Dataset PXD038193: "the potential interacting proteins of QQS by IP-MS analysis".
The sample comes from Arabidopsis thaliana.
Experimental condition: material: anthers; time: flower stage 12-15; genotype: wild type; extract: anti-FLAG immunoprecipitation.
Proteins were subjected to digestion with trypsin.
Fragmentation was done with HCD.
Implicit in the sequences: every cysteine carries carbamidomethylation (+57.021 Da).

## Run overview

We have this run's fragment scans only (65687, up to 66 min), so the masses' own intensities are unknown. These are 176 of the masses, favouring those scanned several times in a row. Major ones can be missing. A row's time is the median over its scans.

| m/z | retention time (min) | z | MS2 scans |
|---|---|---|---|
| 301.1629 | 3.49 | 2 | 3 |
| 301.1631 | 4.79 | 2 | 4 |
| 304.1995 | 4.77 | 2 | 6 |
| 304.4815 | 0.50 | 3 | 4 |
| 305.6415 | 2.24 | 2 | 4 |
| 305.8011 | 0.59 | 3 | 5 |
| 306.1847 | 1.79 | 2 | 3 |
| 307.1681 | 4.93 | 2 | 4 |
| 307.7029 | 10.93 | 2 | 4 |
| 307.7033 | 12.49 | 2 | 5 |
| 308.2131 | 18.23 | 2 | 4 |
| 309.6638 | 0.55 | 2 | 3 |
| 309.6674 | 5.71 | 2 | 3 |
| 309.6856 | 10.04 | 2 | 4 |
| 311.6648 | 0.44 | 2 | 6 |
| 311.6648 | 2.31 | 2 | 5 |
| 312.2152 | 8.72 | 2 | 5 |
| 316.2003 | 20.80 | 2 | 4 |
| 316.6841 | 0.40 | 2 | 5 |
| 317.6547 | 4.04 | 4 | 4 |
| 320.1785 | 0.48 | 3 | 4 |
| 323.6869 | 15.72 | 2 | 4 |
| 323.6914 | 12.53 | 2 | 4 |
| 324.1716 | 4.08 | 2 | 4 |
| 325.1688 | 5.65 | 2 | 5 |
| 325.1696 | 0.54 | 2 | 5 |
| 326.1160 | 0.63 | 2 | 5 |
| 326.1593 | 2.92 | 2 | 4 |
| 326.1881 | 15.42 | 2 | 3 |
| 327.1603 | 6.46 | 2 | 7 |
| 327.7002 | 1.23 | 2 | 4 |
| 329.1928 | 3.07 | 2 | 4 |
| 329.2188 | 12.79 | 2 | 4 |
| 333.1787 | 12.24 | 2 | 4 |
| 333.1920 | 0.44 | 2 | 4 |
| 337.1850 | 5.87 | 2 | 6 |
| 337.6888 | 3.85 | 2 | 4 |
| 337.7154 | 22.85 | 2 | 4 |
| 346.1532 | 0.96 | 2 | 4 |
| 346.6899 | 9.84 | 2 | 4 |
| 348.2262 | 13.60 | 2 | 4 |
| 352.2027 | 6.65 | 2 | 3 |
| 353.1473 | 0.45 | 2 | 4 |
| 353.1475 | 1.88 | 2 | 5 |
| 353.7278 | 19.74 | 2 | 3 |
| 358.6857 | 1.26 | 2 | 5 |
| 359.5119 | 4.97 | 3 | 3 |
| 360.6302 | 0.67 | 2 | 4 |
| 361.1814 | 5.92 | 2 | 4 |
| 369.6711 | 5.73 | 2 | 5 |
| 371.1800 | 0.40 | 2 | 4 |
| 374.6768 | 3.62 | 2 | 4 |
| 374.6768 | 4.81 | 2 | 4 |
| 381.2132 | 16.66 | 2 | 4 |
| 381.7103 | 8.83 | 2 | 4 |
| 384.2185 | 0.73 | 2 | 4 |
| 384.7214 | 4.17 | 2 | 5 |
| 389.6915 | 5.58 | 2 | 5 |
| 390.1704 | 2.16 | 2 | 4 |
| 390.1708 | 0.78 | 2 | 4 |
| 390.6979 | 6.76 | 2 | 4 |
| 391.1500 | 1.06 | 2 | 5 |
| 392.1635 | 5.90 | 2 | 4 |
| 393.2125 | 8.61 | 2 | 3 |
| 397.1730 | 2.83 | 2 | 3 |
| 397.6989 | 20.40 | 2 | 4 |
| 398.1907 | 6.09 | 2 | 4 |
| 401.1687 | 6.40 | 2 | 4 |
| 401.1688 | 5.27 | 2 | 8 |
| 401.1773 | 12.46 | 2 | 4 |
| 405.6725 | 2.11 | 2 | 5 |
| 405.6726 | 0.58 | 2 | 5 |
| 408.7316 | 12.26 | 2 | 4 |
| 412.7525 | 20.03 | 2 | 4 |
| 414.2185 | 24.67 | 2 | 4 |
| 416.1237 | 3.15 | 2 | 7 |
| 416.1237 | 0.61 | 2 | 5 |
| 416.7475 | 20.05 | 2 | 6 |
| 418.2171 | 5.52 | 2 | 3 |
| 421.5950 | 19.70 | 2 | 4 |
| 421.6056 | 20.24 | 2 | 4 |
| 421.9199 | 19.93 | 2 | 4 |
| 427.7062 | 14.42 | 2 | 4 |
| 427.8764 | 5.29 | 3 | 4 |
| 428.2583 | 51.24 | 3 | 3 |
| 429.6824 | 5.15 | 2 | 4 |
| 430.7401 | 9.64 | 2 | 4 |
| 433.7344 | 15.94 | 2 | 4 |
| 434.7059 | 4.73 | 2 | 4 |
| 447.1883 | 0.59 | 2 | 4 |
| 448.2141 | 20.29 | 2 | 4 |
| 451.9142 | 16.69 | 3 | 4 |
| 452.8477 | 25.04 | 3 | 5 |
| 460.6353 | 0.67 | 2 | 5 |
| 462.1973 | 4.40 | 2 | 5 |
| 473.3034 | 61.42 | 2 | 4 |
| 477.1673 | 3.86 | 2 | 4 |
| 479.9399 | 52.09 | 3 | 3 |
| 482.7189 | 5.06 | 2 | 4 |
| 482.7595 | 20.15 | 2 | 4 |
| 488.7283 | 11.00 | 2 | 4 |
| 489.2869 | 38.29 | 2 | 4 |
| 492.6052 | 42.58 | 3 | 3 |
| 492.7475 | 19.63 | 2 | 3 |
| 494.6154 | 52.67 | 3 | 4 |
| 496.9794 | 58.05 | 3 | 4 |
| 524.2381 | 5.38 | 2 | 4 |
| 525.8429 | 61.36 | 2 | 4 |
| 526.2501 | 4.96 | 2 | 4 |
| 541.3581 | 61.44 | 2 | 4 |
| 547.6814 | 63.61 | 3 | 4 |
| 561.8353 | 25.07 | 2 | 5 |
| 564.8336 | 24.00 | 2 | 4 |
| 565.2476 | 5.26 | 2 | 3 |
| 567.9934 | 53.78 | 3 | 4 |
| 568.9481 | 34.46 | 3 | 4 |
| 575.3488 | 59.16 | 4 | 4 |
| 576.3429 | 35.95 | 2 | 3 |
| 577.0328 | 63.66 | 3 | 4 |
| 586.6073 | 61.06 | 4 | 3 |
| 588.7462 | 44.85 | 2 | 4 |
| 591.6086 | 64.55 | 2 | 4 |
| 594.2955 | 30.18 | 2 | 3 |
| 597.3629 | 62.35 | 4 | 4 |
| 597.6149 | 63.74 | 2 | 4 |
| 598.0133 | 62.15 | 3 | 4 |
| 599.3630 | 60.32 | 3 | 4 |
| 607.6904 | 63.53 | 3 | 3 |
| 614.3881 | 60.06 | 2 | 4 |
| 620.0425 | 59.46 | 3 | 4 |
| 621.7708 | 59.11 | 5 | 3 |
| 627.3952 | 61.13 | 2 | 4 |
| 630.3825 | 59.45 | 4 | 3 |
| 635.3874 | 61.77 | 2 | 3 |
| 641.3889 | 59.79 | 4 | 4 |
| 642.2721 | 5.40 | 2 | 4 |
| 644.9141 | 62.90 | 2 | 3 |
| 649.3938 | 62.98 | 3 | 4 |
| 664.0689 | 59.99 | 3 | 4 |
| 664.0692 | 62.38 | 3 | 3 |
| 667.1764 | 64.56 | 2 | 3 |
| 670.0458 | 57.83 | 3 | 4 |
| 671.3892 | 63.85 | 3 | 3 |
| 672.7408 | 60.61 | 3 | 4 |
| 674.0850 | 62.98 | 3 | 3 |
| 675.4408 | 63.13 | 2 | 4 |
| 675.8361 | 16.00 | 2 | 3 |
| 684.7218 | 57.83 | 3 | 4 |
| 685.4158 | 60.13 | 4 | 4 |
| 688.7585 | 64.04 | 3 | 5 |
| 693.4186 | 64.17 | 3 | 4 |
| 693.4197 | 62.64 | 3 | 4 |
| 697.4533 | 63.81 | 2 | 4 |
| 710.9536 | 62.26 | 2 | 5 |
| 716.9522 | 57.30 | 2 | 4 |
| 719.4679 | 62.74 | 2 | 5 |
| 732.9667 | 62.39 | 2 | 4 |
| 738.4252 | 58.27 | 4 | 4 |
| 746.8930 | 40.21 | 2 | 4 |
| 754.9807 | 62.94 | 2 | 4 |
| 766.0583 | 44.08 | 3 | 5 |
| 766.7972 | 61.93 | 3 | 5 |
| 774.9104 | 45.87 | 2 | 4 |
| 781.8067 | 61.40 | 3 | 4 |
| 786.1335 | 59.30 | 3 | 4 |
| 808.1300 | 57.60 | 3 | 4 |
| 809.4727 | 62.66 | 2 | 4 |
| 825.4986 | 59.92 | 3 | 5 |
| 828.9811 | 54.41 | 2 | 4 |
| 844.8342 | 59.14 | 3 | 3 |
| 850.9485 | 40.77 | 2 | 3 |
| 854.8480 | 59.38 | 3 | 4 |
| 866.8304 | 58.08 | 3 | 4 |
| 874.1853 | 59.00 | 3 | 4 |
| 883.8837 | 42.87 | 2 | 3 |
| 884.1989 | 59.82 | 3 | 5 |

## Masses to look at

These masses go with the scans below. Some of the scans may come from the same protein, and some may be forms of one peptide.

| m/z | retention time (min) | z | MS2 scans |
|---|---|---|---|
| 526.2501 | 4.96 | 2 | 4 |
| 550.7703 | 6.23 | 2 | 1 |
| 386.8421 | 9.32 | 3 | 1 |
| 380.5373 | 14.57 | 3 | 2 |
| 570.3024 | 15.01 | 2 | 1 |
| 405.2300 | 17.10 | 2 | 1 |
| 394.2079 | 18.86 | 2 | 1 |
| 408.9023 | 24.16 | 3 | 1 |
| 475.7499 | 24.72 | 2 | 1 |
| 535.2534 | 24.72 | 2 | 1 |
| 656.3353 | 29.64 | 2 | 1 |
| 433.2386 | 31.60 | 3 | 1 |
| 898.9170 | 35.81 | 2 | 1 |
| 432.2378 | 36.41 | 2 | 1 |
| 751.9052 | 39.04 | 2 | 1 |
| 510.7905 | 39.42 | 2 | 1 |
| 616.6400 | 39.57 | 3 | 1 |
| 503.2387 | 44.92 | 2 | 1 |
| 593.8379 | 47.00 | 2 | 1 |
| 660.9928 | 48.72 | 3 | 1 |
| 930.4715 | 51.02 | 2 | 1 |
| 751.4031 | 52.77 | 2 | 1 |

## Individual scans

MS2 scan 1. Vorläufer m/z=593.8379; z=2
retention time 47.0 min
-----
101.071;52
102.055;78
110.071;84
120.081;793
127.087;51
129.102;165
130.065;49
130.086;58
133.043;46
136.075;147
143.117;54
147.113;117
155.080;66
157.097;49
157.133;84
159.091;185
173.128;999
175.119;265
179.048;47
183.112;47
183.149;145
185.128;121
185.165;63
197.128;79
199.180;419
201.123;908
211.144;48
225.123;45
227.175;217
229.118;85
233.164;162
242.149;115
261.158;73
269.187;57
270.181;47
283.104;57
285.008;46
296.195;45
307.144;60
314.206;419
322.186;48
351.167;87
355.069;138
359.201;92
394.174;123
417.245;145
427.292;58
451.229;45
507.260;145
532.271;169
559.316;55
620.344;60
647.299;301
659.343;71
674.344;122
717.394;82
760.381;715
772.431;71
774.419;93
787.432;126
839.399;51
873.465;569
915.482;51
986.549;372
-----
Top candidate: SIIILDDIER
Confidence in the match: 99%
Assignments: [(175.119, "y1"), (417.245, "y3"), (532.271, "y4"), (647.299, "y5"), (760.381, "y6"), (873.465, "y7"), (986.549, "y8"), (201.123, "b2"), (314.206, "b3"), (427.292, "b4"), (183.112, "b2-H2O"), (296.195, "b3-H2O"), (173.128, "a2"), (199.180, "internal II-CO"), (227.175, "internal II"), (229.118, "internal LD"), (102.055, "E immonium")]

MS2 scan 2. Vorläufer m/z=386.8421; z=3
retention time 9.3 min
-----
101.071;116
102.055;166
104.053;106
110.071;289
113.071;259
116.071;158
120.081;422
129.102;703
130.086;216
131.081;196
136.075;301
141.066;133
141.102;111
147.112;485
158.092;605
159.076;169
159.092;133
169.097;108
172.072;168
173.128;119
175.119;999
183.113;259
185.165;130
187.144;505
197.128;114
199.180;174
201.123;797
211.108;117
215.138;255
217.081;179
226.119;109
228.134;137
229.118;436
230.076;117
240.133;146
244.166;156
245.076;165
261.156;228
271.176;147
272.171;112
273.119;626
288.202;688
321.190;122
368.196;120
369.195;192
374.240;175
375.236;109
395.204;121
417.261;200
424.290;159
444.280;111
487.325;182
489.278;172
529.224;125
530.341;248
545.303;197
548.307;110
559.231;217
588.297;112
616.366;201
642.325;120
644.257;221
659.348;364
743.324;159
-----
Top candidate: LNGMVDCGHR
Confidence in the match: 99%
Assignments: [(175.119, "y1"), (369.195, "y3"), (529.224, "y4"), (644.257, "y5"), (743.324, "y6"), (228.134, "b2"), (158.092, "y1-NH3"), (211.108, "b2-NH3"), (104.053, "M immonium"), (110.071, "H immonium")]

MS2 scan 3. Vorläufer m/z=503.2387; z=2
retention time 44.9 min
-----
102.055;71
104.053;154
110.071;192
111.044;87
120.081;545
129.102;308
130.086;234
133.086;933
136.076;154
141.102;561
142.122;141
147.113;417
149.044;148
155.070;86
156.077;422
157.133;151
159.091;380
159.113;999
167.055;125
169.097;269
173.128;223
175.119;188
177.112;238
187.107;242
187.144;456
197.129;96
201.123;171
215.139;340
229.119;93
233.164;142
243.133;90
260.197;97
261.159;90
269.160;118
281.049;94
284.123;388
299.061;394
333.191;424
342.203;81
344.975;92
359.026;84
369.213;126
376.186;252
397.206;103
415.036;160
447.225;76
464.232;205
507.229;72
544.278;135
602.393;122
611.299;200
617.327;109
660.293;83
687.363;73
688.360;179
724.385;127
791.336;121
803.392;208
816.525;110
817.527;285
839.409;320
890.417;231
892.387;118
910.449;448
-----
Top candidate: ITMEDFLH
Confidence in the match: 80%
Assignments: [(156.077, "y1"), (269.160, "y2"), (660.293, "y5"), (791.336, "y6"), (892.387, "y7"), (215.139, "b2"), (197.129, "b2-H2O"), (187.144, "a2"), (102.055, "E immonium"), (104.053, "M immonium"), (110.071, "H immonium"), (120.081, "F immonium")]

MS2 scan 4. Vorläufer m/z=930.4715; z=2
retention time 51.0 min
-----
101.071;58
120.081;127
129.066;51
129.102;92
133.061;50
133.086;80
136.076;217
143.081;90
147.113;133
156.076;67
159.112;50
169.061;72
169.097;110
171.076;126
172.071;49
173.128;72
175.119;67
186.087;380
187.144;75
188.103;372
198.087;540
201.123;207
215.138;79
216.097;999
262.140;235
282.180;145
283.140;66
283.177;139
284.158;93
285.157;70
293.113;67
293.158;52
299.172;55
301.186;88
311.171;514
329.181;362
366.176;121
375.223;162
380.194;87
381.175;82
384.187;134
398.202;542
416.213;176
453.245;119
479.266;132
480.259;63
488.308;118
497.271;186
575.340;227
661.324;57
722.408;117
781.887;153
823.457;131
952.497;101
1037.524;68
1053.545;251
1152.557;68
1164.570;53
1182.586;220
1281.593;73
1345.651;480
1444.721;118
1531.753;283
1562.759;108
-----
Top candidate: NTISVYETETFSLIDK
Confidence in the match: 99%
Assignments: [(147.113, "y1"), (262.140, "y2"), (375.223, "y3"), (488.308, "y4"), (575.340, "y5"), (722.408, "y6"), (823.457, "y7"), (952.497, "y8"), (1053.545, "y9"), (1182.586, "y10"), (1345.651, "y11"), (1444.721, "y12"), (1531.753, "y13"), (216.097, "b2"), (329.181, "b3"), (416.213, "b4"), (129.102, "y1-H2O"), (1164.570, "y10-H2O"), (198.087, "b2-H2O"), (311.171, "b3-H2O"), (398.202, "b4-H2O"), (497.271, "b5-H2O"), (661.324, "b6-NH3"), (188.103, "a2"), (301.186, "a3"), (173.128, "internal IS-CO"), (187.144, "internal TI-CO"), (201.123, "internal IS"), (215.138, "internal TI"), (293.113, "internal YE"), (120.081, "F immonium"), (136.076, "Y immonium")]

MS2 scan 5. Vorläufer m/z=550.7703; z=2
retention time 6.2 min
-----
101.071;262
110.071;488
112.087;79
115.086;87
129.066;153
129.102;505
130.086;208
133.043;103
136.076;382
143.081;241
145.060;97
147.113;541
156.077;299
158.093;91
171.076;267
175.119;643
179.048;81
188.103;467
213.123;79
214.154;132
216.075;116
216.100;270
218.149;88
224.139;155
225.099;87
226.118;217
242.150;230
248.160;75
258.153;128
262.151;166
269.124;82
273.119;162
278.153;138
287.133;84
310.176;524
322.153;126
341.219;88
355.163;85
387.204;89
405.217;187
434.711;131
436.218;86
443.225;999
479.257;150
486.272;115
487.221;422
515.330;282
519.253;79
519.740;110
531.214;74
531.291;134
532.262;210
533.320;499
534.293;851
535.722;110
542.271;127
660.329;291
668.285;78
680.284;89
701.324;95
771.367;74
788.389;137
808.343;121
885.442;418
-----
Top candidate: NTPQEAQNAK
Confidence in the match: 99%
Assignments: [(147.113, "y1"), (218.149, "y2"), (531.291, "y5"), (660.329, "y6"), (788.389, "y7"), (885.442, "y8"), (443.225, "y8^2+"), (216.100, "b2"), (129.102, "y1-H2O"), (130.086, "y1-NH3"), (322.153, "y6-NH3^2+"), (771.367, "y7-NH3"), (434.711, "y8-NH3^2+"), (188.103, "a2"), (355.163, "internal PQE"), (101.071, "Q immonium")]

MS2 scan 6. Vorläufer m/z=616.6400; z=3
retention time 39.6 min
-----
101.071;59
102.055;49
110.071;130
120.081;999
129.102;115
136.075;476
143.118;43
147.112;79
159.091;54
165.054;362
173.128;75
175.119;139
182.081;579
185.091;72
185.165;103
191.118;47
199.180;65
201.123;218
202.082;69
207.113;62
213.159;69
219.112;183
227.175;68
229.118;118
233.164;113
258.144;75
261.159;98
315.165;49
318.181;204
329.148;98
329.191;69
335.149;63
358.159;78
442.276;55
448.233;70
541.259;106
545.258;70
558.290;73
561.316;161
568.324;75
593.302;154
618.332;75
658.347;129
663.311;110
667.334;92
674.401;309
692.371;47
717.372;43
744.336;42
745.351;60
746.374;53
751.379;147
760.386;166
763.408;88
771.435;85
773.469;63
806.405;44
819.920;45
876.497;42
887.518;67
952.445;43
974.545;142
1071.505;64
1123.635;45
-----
Top candidate: FAVIHGDQPRPDVSFY
Confidence in the match: 85%
Assignments: [(182.081, "y1"), (329.148, "y2"), (219.112, "b2"), (318.181, "b3"), (568.324, "b5"), (667.334, "b12^2+"), (760.386, "b14^2+"), (806.405, "y14-H2O^2+"), (751.379, "b14-H2O^2+"), (191.118, "a2"), (185.165, "internal VI-CO"), (213.159, "internal VI"), (101.071, "Q immonium"), (110.071, "H immonium"), (120.081, "F immonium"), (136.075, "Y immonium")]

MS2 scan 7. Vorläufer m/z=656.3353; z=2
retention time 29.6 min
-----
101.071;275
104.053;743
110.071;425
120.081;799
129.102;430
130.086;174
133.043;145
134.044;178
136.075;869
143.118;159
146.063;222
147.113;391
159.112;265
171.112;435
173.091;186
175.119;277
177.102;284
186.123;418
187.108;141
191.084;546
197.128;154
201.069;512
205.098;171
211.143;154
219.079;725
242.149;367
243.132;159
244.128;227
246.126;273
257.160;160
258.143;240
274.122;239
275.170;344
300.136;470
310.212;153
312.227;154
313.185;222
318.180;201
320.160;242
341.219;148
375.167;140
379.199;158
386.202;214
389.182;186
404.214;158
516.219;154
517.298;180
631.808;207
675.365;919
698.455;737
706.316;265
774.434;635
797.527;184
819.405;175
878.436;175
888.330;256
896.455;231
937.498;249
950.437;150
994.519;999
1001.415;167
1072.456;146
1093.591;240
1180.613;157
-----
Top candidate: MSVGYVGTLEQK
Confidence in the match: 99%
Assignments: [(147.113, "y1"), (275.170, "y2"), (404.214, "y3"), (517.298, "y4"), (675.365, "y6"), (774.434, "y7"), (937.498, "y8"), (994.519, "y9"), (1093.591, "y10"), (1180.613, "y11"), (219.079, "b2"), (375.167, "b4"), (129.102, "y1-H2O"), (130.086, "y1-NH3"), (257.160, "y2-H2O"), (258.143, "y2-NH3"), (386.202, "y3-H2O"), (201.069, "b2-H2O"), (300.136, "b3-H2O"), (191.084, "a2"), (159.112, "internal SV-CO"), (187.108, "internal SV"), (243.132, "internal LE"), (244.128, "internal SVG"), (320.160, "internal VGY"), (101.071, "Q immonium"), (104.053, "M immonium"), (136.075, "Y immonium")]

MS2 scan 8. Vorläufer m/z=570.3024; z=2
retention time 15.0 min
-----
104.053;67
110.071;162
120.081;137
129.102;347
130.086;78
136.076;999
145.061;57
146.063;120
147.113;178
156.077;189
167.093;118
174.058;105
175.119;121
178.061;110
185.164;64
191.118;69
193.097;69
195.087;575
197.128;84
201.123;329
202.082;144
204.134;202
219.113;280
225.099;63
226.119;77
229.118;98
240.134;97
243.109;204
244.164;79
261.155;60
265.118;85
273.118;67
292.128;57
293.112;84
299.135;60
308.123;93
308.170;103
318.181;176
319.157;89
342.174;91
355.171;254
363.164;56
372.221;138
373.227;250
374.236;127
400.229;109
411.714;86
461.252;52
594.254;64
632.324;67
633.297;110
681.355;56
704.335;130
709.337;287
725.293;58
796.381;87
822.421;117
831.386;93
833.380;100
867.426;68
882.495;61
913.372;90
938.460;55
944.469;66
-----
Top candidate: FAVIHGDQPR
Confidence in the match: 98%
Assignments: [(175.119, "y1"), (400.229, "y3"), (709.337, "y6"), (355.171, "y6^2+"), (822.421, "y7"), (411.714, "y7^2+"), (461.252, "y8^2+"), (219.113, "b2"), (318.181, "b3"), (191.118, "a2"), (308.170, "internal IHG"), (110.071, "H immonium"), (120.081, "F immonium")]

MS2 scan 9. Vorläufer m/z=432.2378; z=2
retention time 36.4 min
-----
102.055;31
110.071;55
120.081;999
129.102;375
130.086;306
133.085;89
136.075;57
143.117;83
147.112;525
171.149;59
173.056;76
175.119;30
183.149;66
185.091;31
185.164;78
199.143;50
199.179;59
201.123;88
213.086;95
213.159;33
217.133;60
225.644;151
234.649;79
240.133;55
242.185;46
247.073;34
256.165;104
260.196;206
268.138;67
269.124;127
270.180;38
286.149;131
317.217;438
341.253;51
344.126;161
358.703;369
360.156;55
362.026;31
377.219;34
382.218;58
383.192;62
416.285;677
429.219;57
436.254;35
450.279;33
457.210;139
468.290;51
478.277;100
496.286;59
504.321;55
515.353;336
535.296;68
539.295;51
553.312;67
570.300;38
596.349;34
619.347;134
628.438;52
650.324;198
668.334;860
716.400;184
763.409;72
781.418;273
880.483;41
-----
Top candidate: FPDMIIK
Confidence in the match: 99%
Assignments: [(147.112, "y1"), (260.196, "y2"), (504.321, "y4"), (619.347, "y5"), (716.400, "y6"), (358.703, "y6^2+"), (360.156, "b3"), (129.102, "y1-H2O"), (130.086, "y1-NH3"), (242.185, "y2-H2O"), (217.133, "a2"), (344.126, "internal PDM"), (457.210, "internal PDMI"), (120.081, "F immonium")]
Probable second peptide in the scan: ERPIGDLVVGLK, charge 3, m/z 432.59; its peaks: b2 286.149, y3 317.217, y4 416.285, b4 496.286, y5 515.353, b5 553.312, y6 628.438, b6 668.334, b7 781.418, b8 880.483

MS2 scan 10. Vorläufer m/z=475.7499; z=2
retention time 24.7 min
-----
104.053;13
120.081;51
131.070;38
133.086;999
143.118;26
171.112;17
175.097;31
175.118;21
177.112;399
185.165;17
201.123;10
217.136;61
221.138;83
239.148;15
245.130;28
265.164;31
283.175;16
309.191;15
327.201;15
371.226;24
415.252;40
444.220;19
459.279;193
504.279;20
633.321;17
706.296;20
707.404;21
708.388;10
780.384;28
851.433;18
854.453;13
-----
Top candidate: VAFELSER
Confidence in the match: 90%
Assignments: [(175.118, "y1"), (504.279, "y4"), (633.321, "y5"), (780.384, "y6"), (851.433, "y7"), (171.112, "b2"), (143.118, "a2"), (120.081, "F immonium")]

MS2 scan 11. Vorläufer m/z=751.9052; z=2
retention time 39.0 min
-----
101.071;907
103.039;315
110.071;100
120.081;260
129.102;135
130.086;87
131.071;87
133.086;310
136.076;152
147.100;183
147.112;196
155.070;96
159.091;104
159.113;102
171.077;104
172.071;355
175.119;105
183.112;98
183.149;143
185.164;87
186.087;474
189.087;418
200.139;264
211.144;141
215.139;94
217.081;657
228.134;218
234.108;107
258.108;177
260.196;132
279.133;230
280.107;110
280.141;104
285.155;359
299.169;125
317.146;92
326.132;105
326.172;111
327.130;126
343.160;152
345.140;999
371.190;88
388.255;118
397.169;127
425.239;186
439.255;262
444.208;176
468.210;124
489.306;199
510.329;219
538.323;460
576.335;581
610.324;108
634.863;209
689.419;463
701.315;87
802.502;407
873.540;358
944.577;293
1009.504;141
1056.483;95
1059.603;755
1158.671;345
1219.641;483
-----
Top candidate: SEQVDAALLSTQLK
Confidence in the match: 99%
Assignments: [(147.112, "y1"), (260.196, "y2"), (388.255, "y3"), (489.306, "y4"), (576.335, "y5"), (689.419, "y6"), (802.502, "y7"), (873.540, "y8"), (944.577, "y9"), (1059.603, "y10"), (1158.671, "y11"), (217.081, "b2"), (345.140, "b3"), (444.208, "b4"), (701.315, "b7"), (129.102, "y1-H2O"), (130.086, "y1-NH3"), (634.863, "y12-H2O^2+"), (327.130, "b3-H2O"), (189.087, "a2"), (317.146, "a3"), (200.139, "internal QV-CO"), (228.134, "internal QV"), (258.108, "internal EQ"), (343.160, "internal QVD"), (371.190, "internal DAAL"), (101.071, "Q immonium")]

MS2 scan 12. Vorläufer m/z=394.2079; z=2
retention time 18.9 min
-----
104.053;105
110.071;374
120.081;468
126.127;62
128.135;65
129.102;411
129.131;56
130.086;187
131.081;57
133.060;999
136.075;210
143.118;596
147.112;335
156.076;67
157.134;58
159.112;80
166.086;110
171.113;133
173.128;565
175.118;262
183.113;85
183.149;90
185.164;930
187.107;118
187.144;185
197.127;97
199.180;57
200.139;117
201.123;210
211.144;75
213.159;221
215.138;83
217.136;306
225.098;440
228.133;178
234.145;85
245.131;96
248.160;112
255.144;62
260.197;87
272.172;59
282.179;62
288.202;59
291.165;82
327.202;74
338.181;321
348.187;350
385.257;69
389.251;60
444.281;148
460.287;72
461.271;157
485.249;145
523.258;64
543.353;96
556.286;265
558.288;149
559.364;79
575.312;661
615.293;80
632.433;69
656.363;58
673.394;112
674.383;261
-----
Top candidate: SHIFAVN
Confidence in the match: 95%
Assignments: [(133.060, "y1"), (225.098, "b2"), (338.181, "b3"), (485.249, "b4"), (556.286, "b5"), (110.071, "H immonium"), (120.081, "F immonium")]

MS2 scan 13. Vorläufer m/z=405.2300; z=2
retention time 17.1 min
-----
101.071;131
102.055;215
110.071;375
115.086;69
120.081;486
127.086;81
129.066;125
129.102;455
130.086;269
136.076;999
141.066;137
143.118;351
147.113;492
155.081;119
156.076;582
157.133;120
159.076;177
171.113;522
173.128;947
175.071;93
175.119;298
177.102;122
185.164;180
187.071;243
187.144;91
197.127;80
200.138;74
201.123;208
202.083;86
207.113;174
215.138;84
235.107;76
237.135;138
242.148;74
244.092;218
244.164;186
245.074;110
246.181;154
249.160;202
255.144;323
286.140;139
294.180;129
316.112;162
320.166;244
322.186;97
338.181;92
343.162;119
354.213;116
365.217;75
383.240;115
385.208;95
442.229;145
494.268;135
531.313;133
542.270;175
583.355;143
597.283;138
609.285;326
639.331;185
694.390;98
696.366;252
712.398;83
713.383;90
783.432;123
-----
Top candidate: LGADVVVH
Confidence in the match: 99%
Assignments: [(156.076, "y1"), (255.144, "y2"), (354.213, "y3"), (696.366, "y7"), (171.113, "b2"), (242.148, "b3"), (237.135, "y2-H2O"), (143.118, "a2"), (110.071, "H immonium")]

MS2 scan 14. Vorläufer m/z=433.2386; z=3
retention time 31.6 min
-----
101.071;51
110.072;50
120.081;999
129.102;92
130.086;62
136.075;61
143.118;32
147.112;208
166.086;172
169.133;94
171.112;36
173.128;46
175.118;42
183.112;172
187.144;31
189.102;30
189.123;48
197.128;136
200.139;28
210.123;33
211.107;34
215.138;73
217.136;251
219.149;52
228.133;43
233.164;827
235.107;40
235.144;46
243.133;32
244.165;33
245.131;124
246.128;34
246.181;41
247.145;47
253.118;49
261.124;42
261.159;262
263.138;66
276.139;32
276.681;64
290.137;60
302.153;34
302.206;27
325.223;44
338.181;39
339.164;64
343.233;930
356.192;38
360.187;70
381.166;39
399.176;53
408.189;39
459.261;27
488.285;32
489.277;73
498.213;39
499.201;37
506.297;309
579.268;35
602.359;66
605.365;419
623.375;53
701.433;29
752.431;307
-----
Top candidate: HFNPTVLNLSR
Confidence in the match: 75%
Assignments: [(175.118, "y1"), (489.277, "y4"), (602.359, "y5"), (701.433, "y6"), (399.176, "b3"), (381.166, "b3-H2O"), (579.268, "b5-H2O"), (290.137, "b5-H2O^2+"), (110.072, "H immonium"), (120.081, "F immonium")]

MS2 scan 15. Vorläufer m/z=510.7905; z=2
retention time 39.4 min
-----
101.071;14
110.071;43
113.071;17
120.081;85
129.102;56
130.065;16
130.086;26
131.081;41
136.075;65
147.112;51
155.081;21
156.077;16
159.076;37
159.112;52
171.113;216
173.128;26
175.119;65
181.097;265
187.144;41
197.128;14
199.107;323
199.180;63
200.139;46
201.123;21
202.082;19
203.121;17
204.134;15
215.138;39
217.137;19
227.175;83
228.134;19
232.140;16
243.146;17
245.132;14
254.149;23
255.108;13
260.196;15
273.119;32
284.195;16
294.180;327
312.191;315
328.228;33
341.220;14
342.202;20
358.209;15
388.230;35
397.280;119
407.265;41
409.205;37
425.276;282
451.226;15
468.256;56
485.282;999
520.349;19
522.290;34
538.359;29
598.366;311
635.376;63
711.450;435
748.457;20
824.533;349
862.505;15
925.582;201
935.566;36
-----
Top candidate: ASNILIDFK
Confidence in the match: 90%
Assignments: [(147.112, "y1"), (294.180, "y2"), (409.205, "y3"), (522.290, "y4"), (635.376, "y5"), (748.457, "y6"), (862.505, "y7"), (159.076, "b2"), (273.119, "b3"), (129.102, "y1-H2O"), (130.086, "y1-NH3"), (255.108, "b3-H2O"), (131.081, "a2"), (120.081, "F immonium")]

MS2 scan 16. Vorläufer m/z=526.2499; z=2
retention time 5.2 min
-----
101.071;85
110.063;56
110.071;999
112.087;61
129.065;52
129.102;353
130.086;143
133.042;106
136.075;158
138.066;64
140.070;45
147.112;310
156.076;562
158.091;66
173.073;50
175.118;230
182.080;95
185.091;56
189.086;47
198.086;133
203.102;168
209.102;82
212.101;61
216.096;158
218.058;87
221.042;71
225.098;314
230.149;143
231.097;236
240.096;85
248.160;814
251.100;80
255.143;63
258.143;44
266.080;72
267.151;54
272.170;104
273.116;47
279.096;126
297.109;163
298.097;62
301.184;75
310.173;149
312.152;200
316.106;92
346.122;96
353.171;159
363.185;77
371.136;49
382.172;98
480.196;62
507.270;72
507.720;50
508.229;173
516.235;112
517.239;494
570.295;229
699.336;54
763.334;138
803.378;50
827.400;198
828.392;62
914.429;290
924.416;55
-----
Top candidate: HSQEPSNPR
Confidence in the match: 99%
Assignments: [(175.118, "y1"), (272.170, "y2"), (570.295, "y5"), (699.336, "y6"), (827.400, "y7"), (914.429, "y8"), (225.098, "b2"), (158.091, "y1-NH3"), (255.143, "y2-NH3"), (517.239, "parent-H2O^2+"), (101.071, "Q immonium"), (110.071, "H immonium"), (112.087, "R-NH3 immonium")]

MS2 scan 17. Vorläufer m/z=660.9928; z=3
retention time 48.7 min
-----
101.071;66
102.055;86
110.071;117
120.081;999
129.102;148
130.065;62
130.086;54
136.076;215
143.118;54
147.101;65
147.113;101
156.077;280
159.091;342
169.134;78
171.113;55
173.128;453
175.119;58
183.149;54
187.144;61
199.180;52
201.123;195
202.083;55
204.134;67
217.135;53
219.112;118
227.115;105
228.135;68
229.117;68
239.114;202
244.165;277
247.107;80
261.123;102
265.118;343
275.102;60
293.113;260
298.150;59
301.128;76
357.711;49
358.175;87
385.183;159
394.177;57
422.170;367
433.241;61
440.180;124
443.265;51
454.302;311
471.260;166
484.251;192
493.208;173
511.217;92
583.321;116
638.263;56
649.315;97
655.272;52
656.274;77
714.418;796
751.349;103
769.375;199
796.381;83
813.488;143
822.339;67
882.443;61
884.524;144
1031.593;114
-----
Top candidate: unknown

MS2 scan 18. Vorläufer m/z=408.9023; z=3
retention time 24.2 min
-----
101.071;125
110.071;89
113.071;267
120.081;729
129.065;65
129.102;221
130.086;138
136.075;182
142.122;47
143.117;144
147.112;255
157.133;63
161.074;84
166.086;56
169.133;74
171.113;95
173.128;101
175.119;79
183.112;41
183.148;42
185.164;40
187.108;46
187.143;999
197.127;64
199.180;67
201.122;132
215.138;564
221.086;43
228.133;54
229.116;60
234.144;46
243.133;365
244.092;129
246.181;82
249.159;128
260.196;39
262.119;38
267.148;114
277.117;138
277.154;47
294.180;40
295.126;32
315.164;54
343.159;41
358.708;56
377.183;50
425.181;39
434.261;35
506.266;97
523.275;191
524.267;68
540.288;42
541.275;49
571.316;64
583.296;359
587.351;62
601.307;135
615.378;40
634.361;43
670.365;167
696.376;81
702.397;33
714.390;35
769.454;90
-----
Against scan 13, the neutral mass is about 415.24 Da heavier. Shared peaks include scan 13's b2. Moved by the same mass: that scan's y1 to 571.316 (y5 here), y3 to 769.454 (y7 here).
Top candidate: LGADVVVHSISK
Confidence in the match: 90%
Assignments: [(147.112, "y1"), (234.144, "y2"), (434.261, "y4"), (571.316, "y5"), (769.454, "y7"), (171.113, "b2"), (129.102, "y1-H2O"), (130.086, "y1-NH3"), (277.154, "y5-H2O^2+"), (143.117, "a2"), (110.071, "H immonium")]

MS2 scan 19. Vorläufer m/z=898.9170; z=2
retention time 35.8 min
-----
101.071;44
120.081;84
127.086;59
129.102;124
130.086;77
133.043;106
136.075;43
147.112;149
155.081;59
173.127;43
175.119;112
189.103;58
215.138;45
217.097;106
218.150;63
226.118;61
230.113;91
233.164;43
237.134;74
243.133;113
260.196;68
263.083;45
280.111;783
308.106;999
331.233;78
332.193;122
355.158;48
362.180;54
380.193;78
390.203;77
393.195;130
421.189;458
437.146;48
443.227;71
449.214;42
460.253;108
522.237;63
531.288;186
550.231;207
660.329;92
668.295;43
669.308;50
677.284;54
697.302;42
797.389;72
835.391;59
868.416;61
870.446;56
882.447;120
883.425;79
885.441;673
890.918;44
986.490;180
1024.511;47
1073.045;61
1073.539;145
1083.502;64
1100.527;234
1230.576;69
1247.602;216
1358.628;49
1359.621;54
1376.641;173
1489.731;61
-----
Compared with scan 5, this peptide measures about 696.29 Da heavier. The peaks in common include that scan's y1, y2, y5, y6, y8 and y8^2+.
Top candidate: CFIEFNTPQEAQNAK
Confidence in the match: 99%
Assignments: [(147.112, "y1"), (218.150, "y2"), (332.193, "y3"), (460.253, "y4"), (531.288, "y5"), (660.329, "y6"), (885.441, "y8"), (443.227, "y8^2+"), (986.490, "y9"), (1100.527, "y10"), (1247.602, "y11"), (1376.641, "y12"), (1489.731, "y13"), (308.106, "b2"), (421.189, "b3"), (550.231, "b4"), (697.302, "b5"), (129.102, "y1-H2O"), (130.086, "y1-NH3"), (868.416, "y8-NH3"), (1083.502, "y10-NH3"), (1230.576, "y11-NH3"), (1358.628, "y12-H2O"), (1359.621, "y12-NH3"), (133.043, "a1"), (280.111, "a2"), (393.195, "a3"), (522.237, "a4"), (669.308, "a5"), (215.138, "internal IE-CO"), (226.118, "internal PQ"), (243.133, "internal IE"), (355.158, "internal PQE"), (390.203, "internal FIE"), (668.295, "internal PQEAQN"), (101.071, "Q immonium"), (120.081, "F immonium")]

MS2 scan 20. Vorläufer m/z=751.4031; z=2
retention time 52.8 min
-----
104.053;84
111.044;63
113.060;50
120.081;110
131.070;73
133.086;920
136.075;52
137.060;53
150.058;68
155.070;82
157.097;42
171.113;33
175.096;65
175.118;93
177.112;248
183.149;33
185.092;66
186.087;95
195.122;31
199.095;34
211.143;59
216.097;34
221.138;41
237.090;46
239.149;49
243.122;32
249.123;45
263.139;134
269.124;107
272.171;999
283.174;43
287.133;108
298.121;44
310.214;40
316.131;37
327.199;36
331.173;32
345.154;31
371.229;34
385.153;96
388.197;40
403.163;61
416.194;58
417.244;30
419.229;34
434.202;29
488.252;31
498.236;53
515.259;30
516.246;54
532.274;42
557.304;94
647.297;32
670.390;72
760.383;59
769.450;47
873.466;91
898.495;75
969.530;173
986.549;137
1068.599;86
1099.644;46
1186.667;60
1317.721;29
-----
Against scan 1, this peptide measures about 315.13 Da heavier. Shared peaks include scan 1's y1, y3, y4, y5, y6, y7 and y8. Moved by the same mass: scan 1's b2 to 516.246 (b5 here).
Top candidate: SPMSIIILDDIER
Confidence in the match: 99%
Assignments: [(175.118, "y1"), (417.244, "y3"), (532.274, "y4"), (647.297, "y5"), (760.383, "y6"), (873.466, "y7"), (986.549, "y8"), (1099.644, "y9"), (1186.667, "y10"), (185.092, "b2"), (316.131, "b3"), (403.163, "b4"), (516.246, "b5"), (287.133, "y2-NH3"), (969.530, "y8-NH3"), (298.121, "b3-H2O"), (385.153, "b4-H2O"), (498.236, "b5-H2O"), (157.097, "a2"), (488.252, "a5"), (104.053, "M immonium")]

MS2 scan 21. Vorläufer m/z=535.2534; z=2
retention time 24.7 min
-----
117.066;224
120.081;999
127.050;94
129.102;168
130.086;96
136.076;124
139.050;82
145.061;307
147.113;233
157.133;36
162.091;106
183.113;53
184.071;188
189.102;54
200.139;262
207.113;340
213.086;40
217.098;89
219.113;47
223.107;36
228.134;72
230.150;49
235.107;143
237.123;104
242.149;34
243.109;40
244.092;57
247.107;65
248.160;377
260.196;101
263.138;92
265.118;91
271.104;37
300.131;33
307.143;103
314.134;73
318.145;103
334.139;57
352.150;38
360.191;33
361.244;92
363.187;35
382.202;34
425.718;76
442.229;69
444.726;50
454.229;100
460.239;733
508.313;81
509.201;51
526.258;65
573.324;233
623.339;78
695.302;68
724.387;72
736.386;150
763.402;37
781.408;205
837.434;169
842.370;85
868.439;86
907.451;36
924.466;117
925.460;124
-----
Top candidate: NLFSVSDCK
Confidence in the match: 99%
Assignments: [(147.113, "y1"), (307.143, "y2"), (509.201, "y4"), (695.302, "y6"), (842.370, "y7"), (228.134, "b2"), (129.102, "y1-H2O"), (130.086, "y1-NH3"), (200.139, "a2"), (120.081, "F immonium")]

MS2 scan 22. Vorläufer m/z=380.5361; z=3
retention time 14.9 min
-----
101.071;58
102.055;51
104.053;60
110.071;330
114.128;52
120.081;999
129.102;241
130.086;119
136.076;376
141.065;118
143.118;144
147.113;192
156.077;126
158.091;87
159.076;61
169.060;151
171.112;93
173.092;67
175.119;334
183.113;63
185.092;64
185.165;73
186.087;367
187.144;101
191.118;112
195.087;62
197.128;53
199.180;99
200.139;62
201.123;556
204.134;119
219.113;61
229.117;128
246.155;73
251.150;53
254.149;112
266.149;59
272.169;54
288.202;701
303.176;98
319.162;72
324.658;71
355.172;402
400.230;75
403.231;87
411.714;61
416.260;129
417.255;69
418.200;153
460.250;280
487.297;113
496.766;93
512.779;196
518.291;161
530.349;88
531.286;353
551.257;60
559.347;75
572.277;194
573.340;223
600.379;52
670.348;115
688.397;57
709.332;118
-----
The same neutral mass as scan 8, in a different charge state and at about the same time. Recurring here: scan 8's b2, y1, y3, y6, y6^2+ and y7^2+.
Top candidate: FAVIHGDQPR
Confidence in the match: 99%
Assignments: [(175.119, "y1"), (272.169, "y2"), (400.230, "y3"), (572.277, "y5"), (709.332, "y6"), (355.172, "y6^2+"), (411.714, "y7^2+"), (496.766, "y9^2+"), (219.113, "b2"), (158.091, "y1-NH3"), (191.118, "a2"), (101.071, "Q immonium"), (110.071, "H immonium"), (120.081, "F immonium")]

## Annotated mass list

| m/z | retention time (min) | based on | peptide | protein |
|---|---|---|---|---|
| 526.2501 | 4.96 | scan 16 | HSQEPSNPR | TIF3B1 |
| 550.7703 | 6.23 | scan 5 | NTPQEAQNAK | TIF3B1 |
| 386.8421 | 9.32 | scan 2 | LNGMVDCGHR | NSF |
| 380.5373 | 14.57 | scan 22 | FAVIHGDQPR | TIF3B1 |
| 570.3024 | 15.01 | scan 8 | FAVIHGDQPR | TIF3B1 |
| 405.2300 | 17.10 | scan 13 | LGADVVVH | MGL |
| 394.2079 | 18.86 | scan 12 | SHIFAVN | TIF3B1 |
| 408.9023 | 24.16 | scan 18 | LGADVVVHSISK | MGL |
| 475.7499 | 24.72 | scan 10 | VAFELSER | MGL |
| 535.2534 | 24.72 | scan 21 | NLFSVSDCK | TIF3B1 |
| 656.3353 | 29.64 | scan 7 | MSVGYVGTLEQK | MGL |
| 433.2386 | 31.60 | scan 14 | HFNPTVLNLSR (uncertain) | MGL, if the peptide is right |
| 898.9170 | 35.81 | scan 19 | CFIEFNTPQEAQNAK | TIF3B1 |
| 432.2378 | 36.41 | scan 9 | FPDMIIK | At2g20420 |
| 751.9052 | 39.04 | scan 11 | SEQVDAALLSTQLK | NSF |
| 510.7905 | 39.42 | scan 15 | ASNILIDFK | PERK1 (or a close relative) |
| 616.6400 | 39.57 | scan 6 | FAVIHGDQPRPDVSFY | TIF3B1 |
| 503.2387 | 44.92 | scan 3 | ITMEDFLH (uncertain) | NSF, if the peptide is right |
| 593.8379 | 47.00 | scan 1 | SIIILDDIER | NSF |
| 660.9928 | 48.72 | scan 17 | unassigned | - |
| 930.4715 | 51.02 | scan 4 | NTISVYETETFSLIDK | TIF3B1 |
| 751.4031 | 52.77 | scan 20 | SPMSIIILDDIER | NSF |

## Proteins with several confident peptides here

- Scans 1, 2, 11 and 20: 4 peptides of Vesicle-fusing ATPase (NSF, Q9M0Y8). These scans cover residues 116-129, 498-507 and 589-601 of its 742 residues. Scan 3 may belong here too.
- Scans 4, 5, 6, 8, 12, 16, 19, 21 and 22: 8 peptides of Eukaryotic translation initiation factor 3 subunit B (TIF3B1, Q9C5Z1). These scans cover residues 108-122, 133-139, 268-276, 337-352, 403-411 and 475-490 of its 712 residues.
- Scans 7, 10, 13 and 18: 4 peptides of Methionine gamma-lyase (MGL, Q9SGU9). These scans cover residues 237-248, 290-297 and 419-430 of its 441 residues. Scan 14 may belong here too.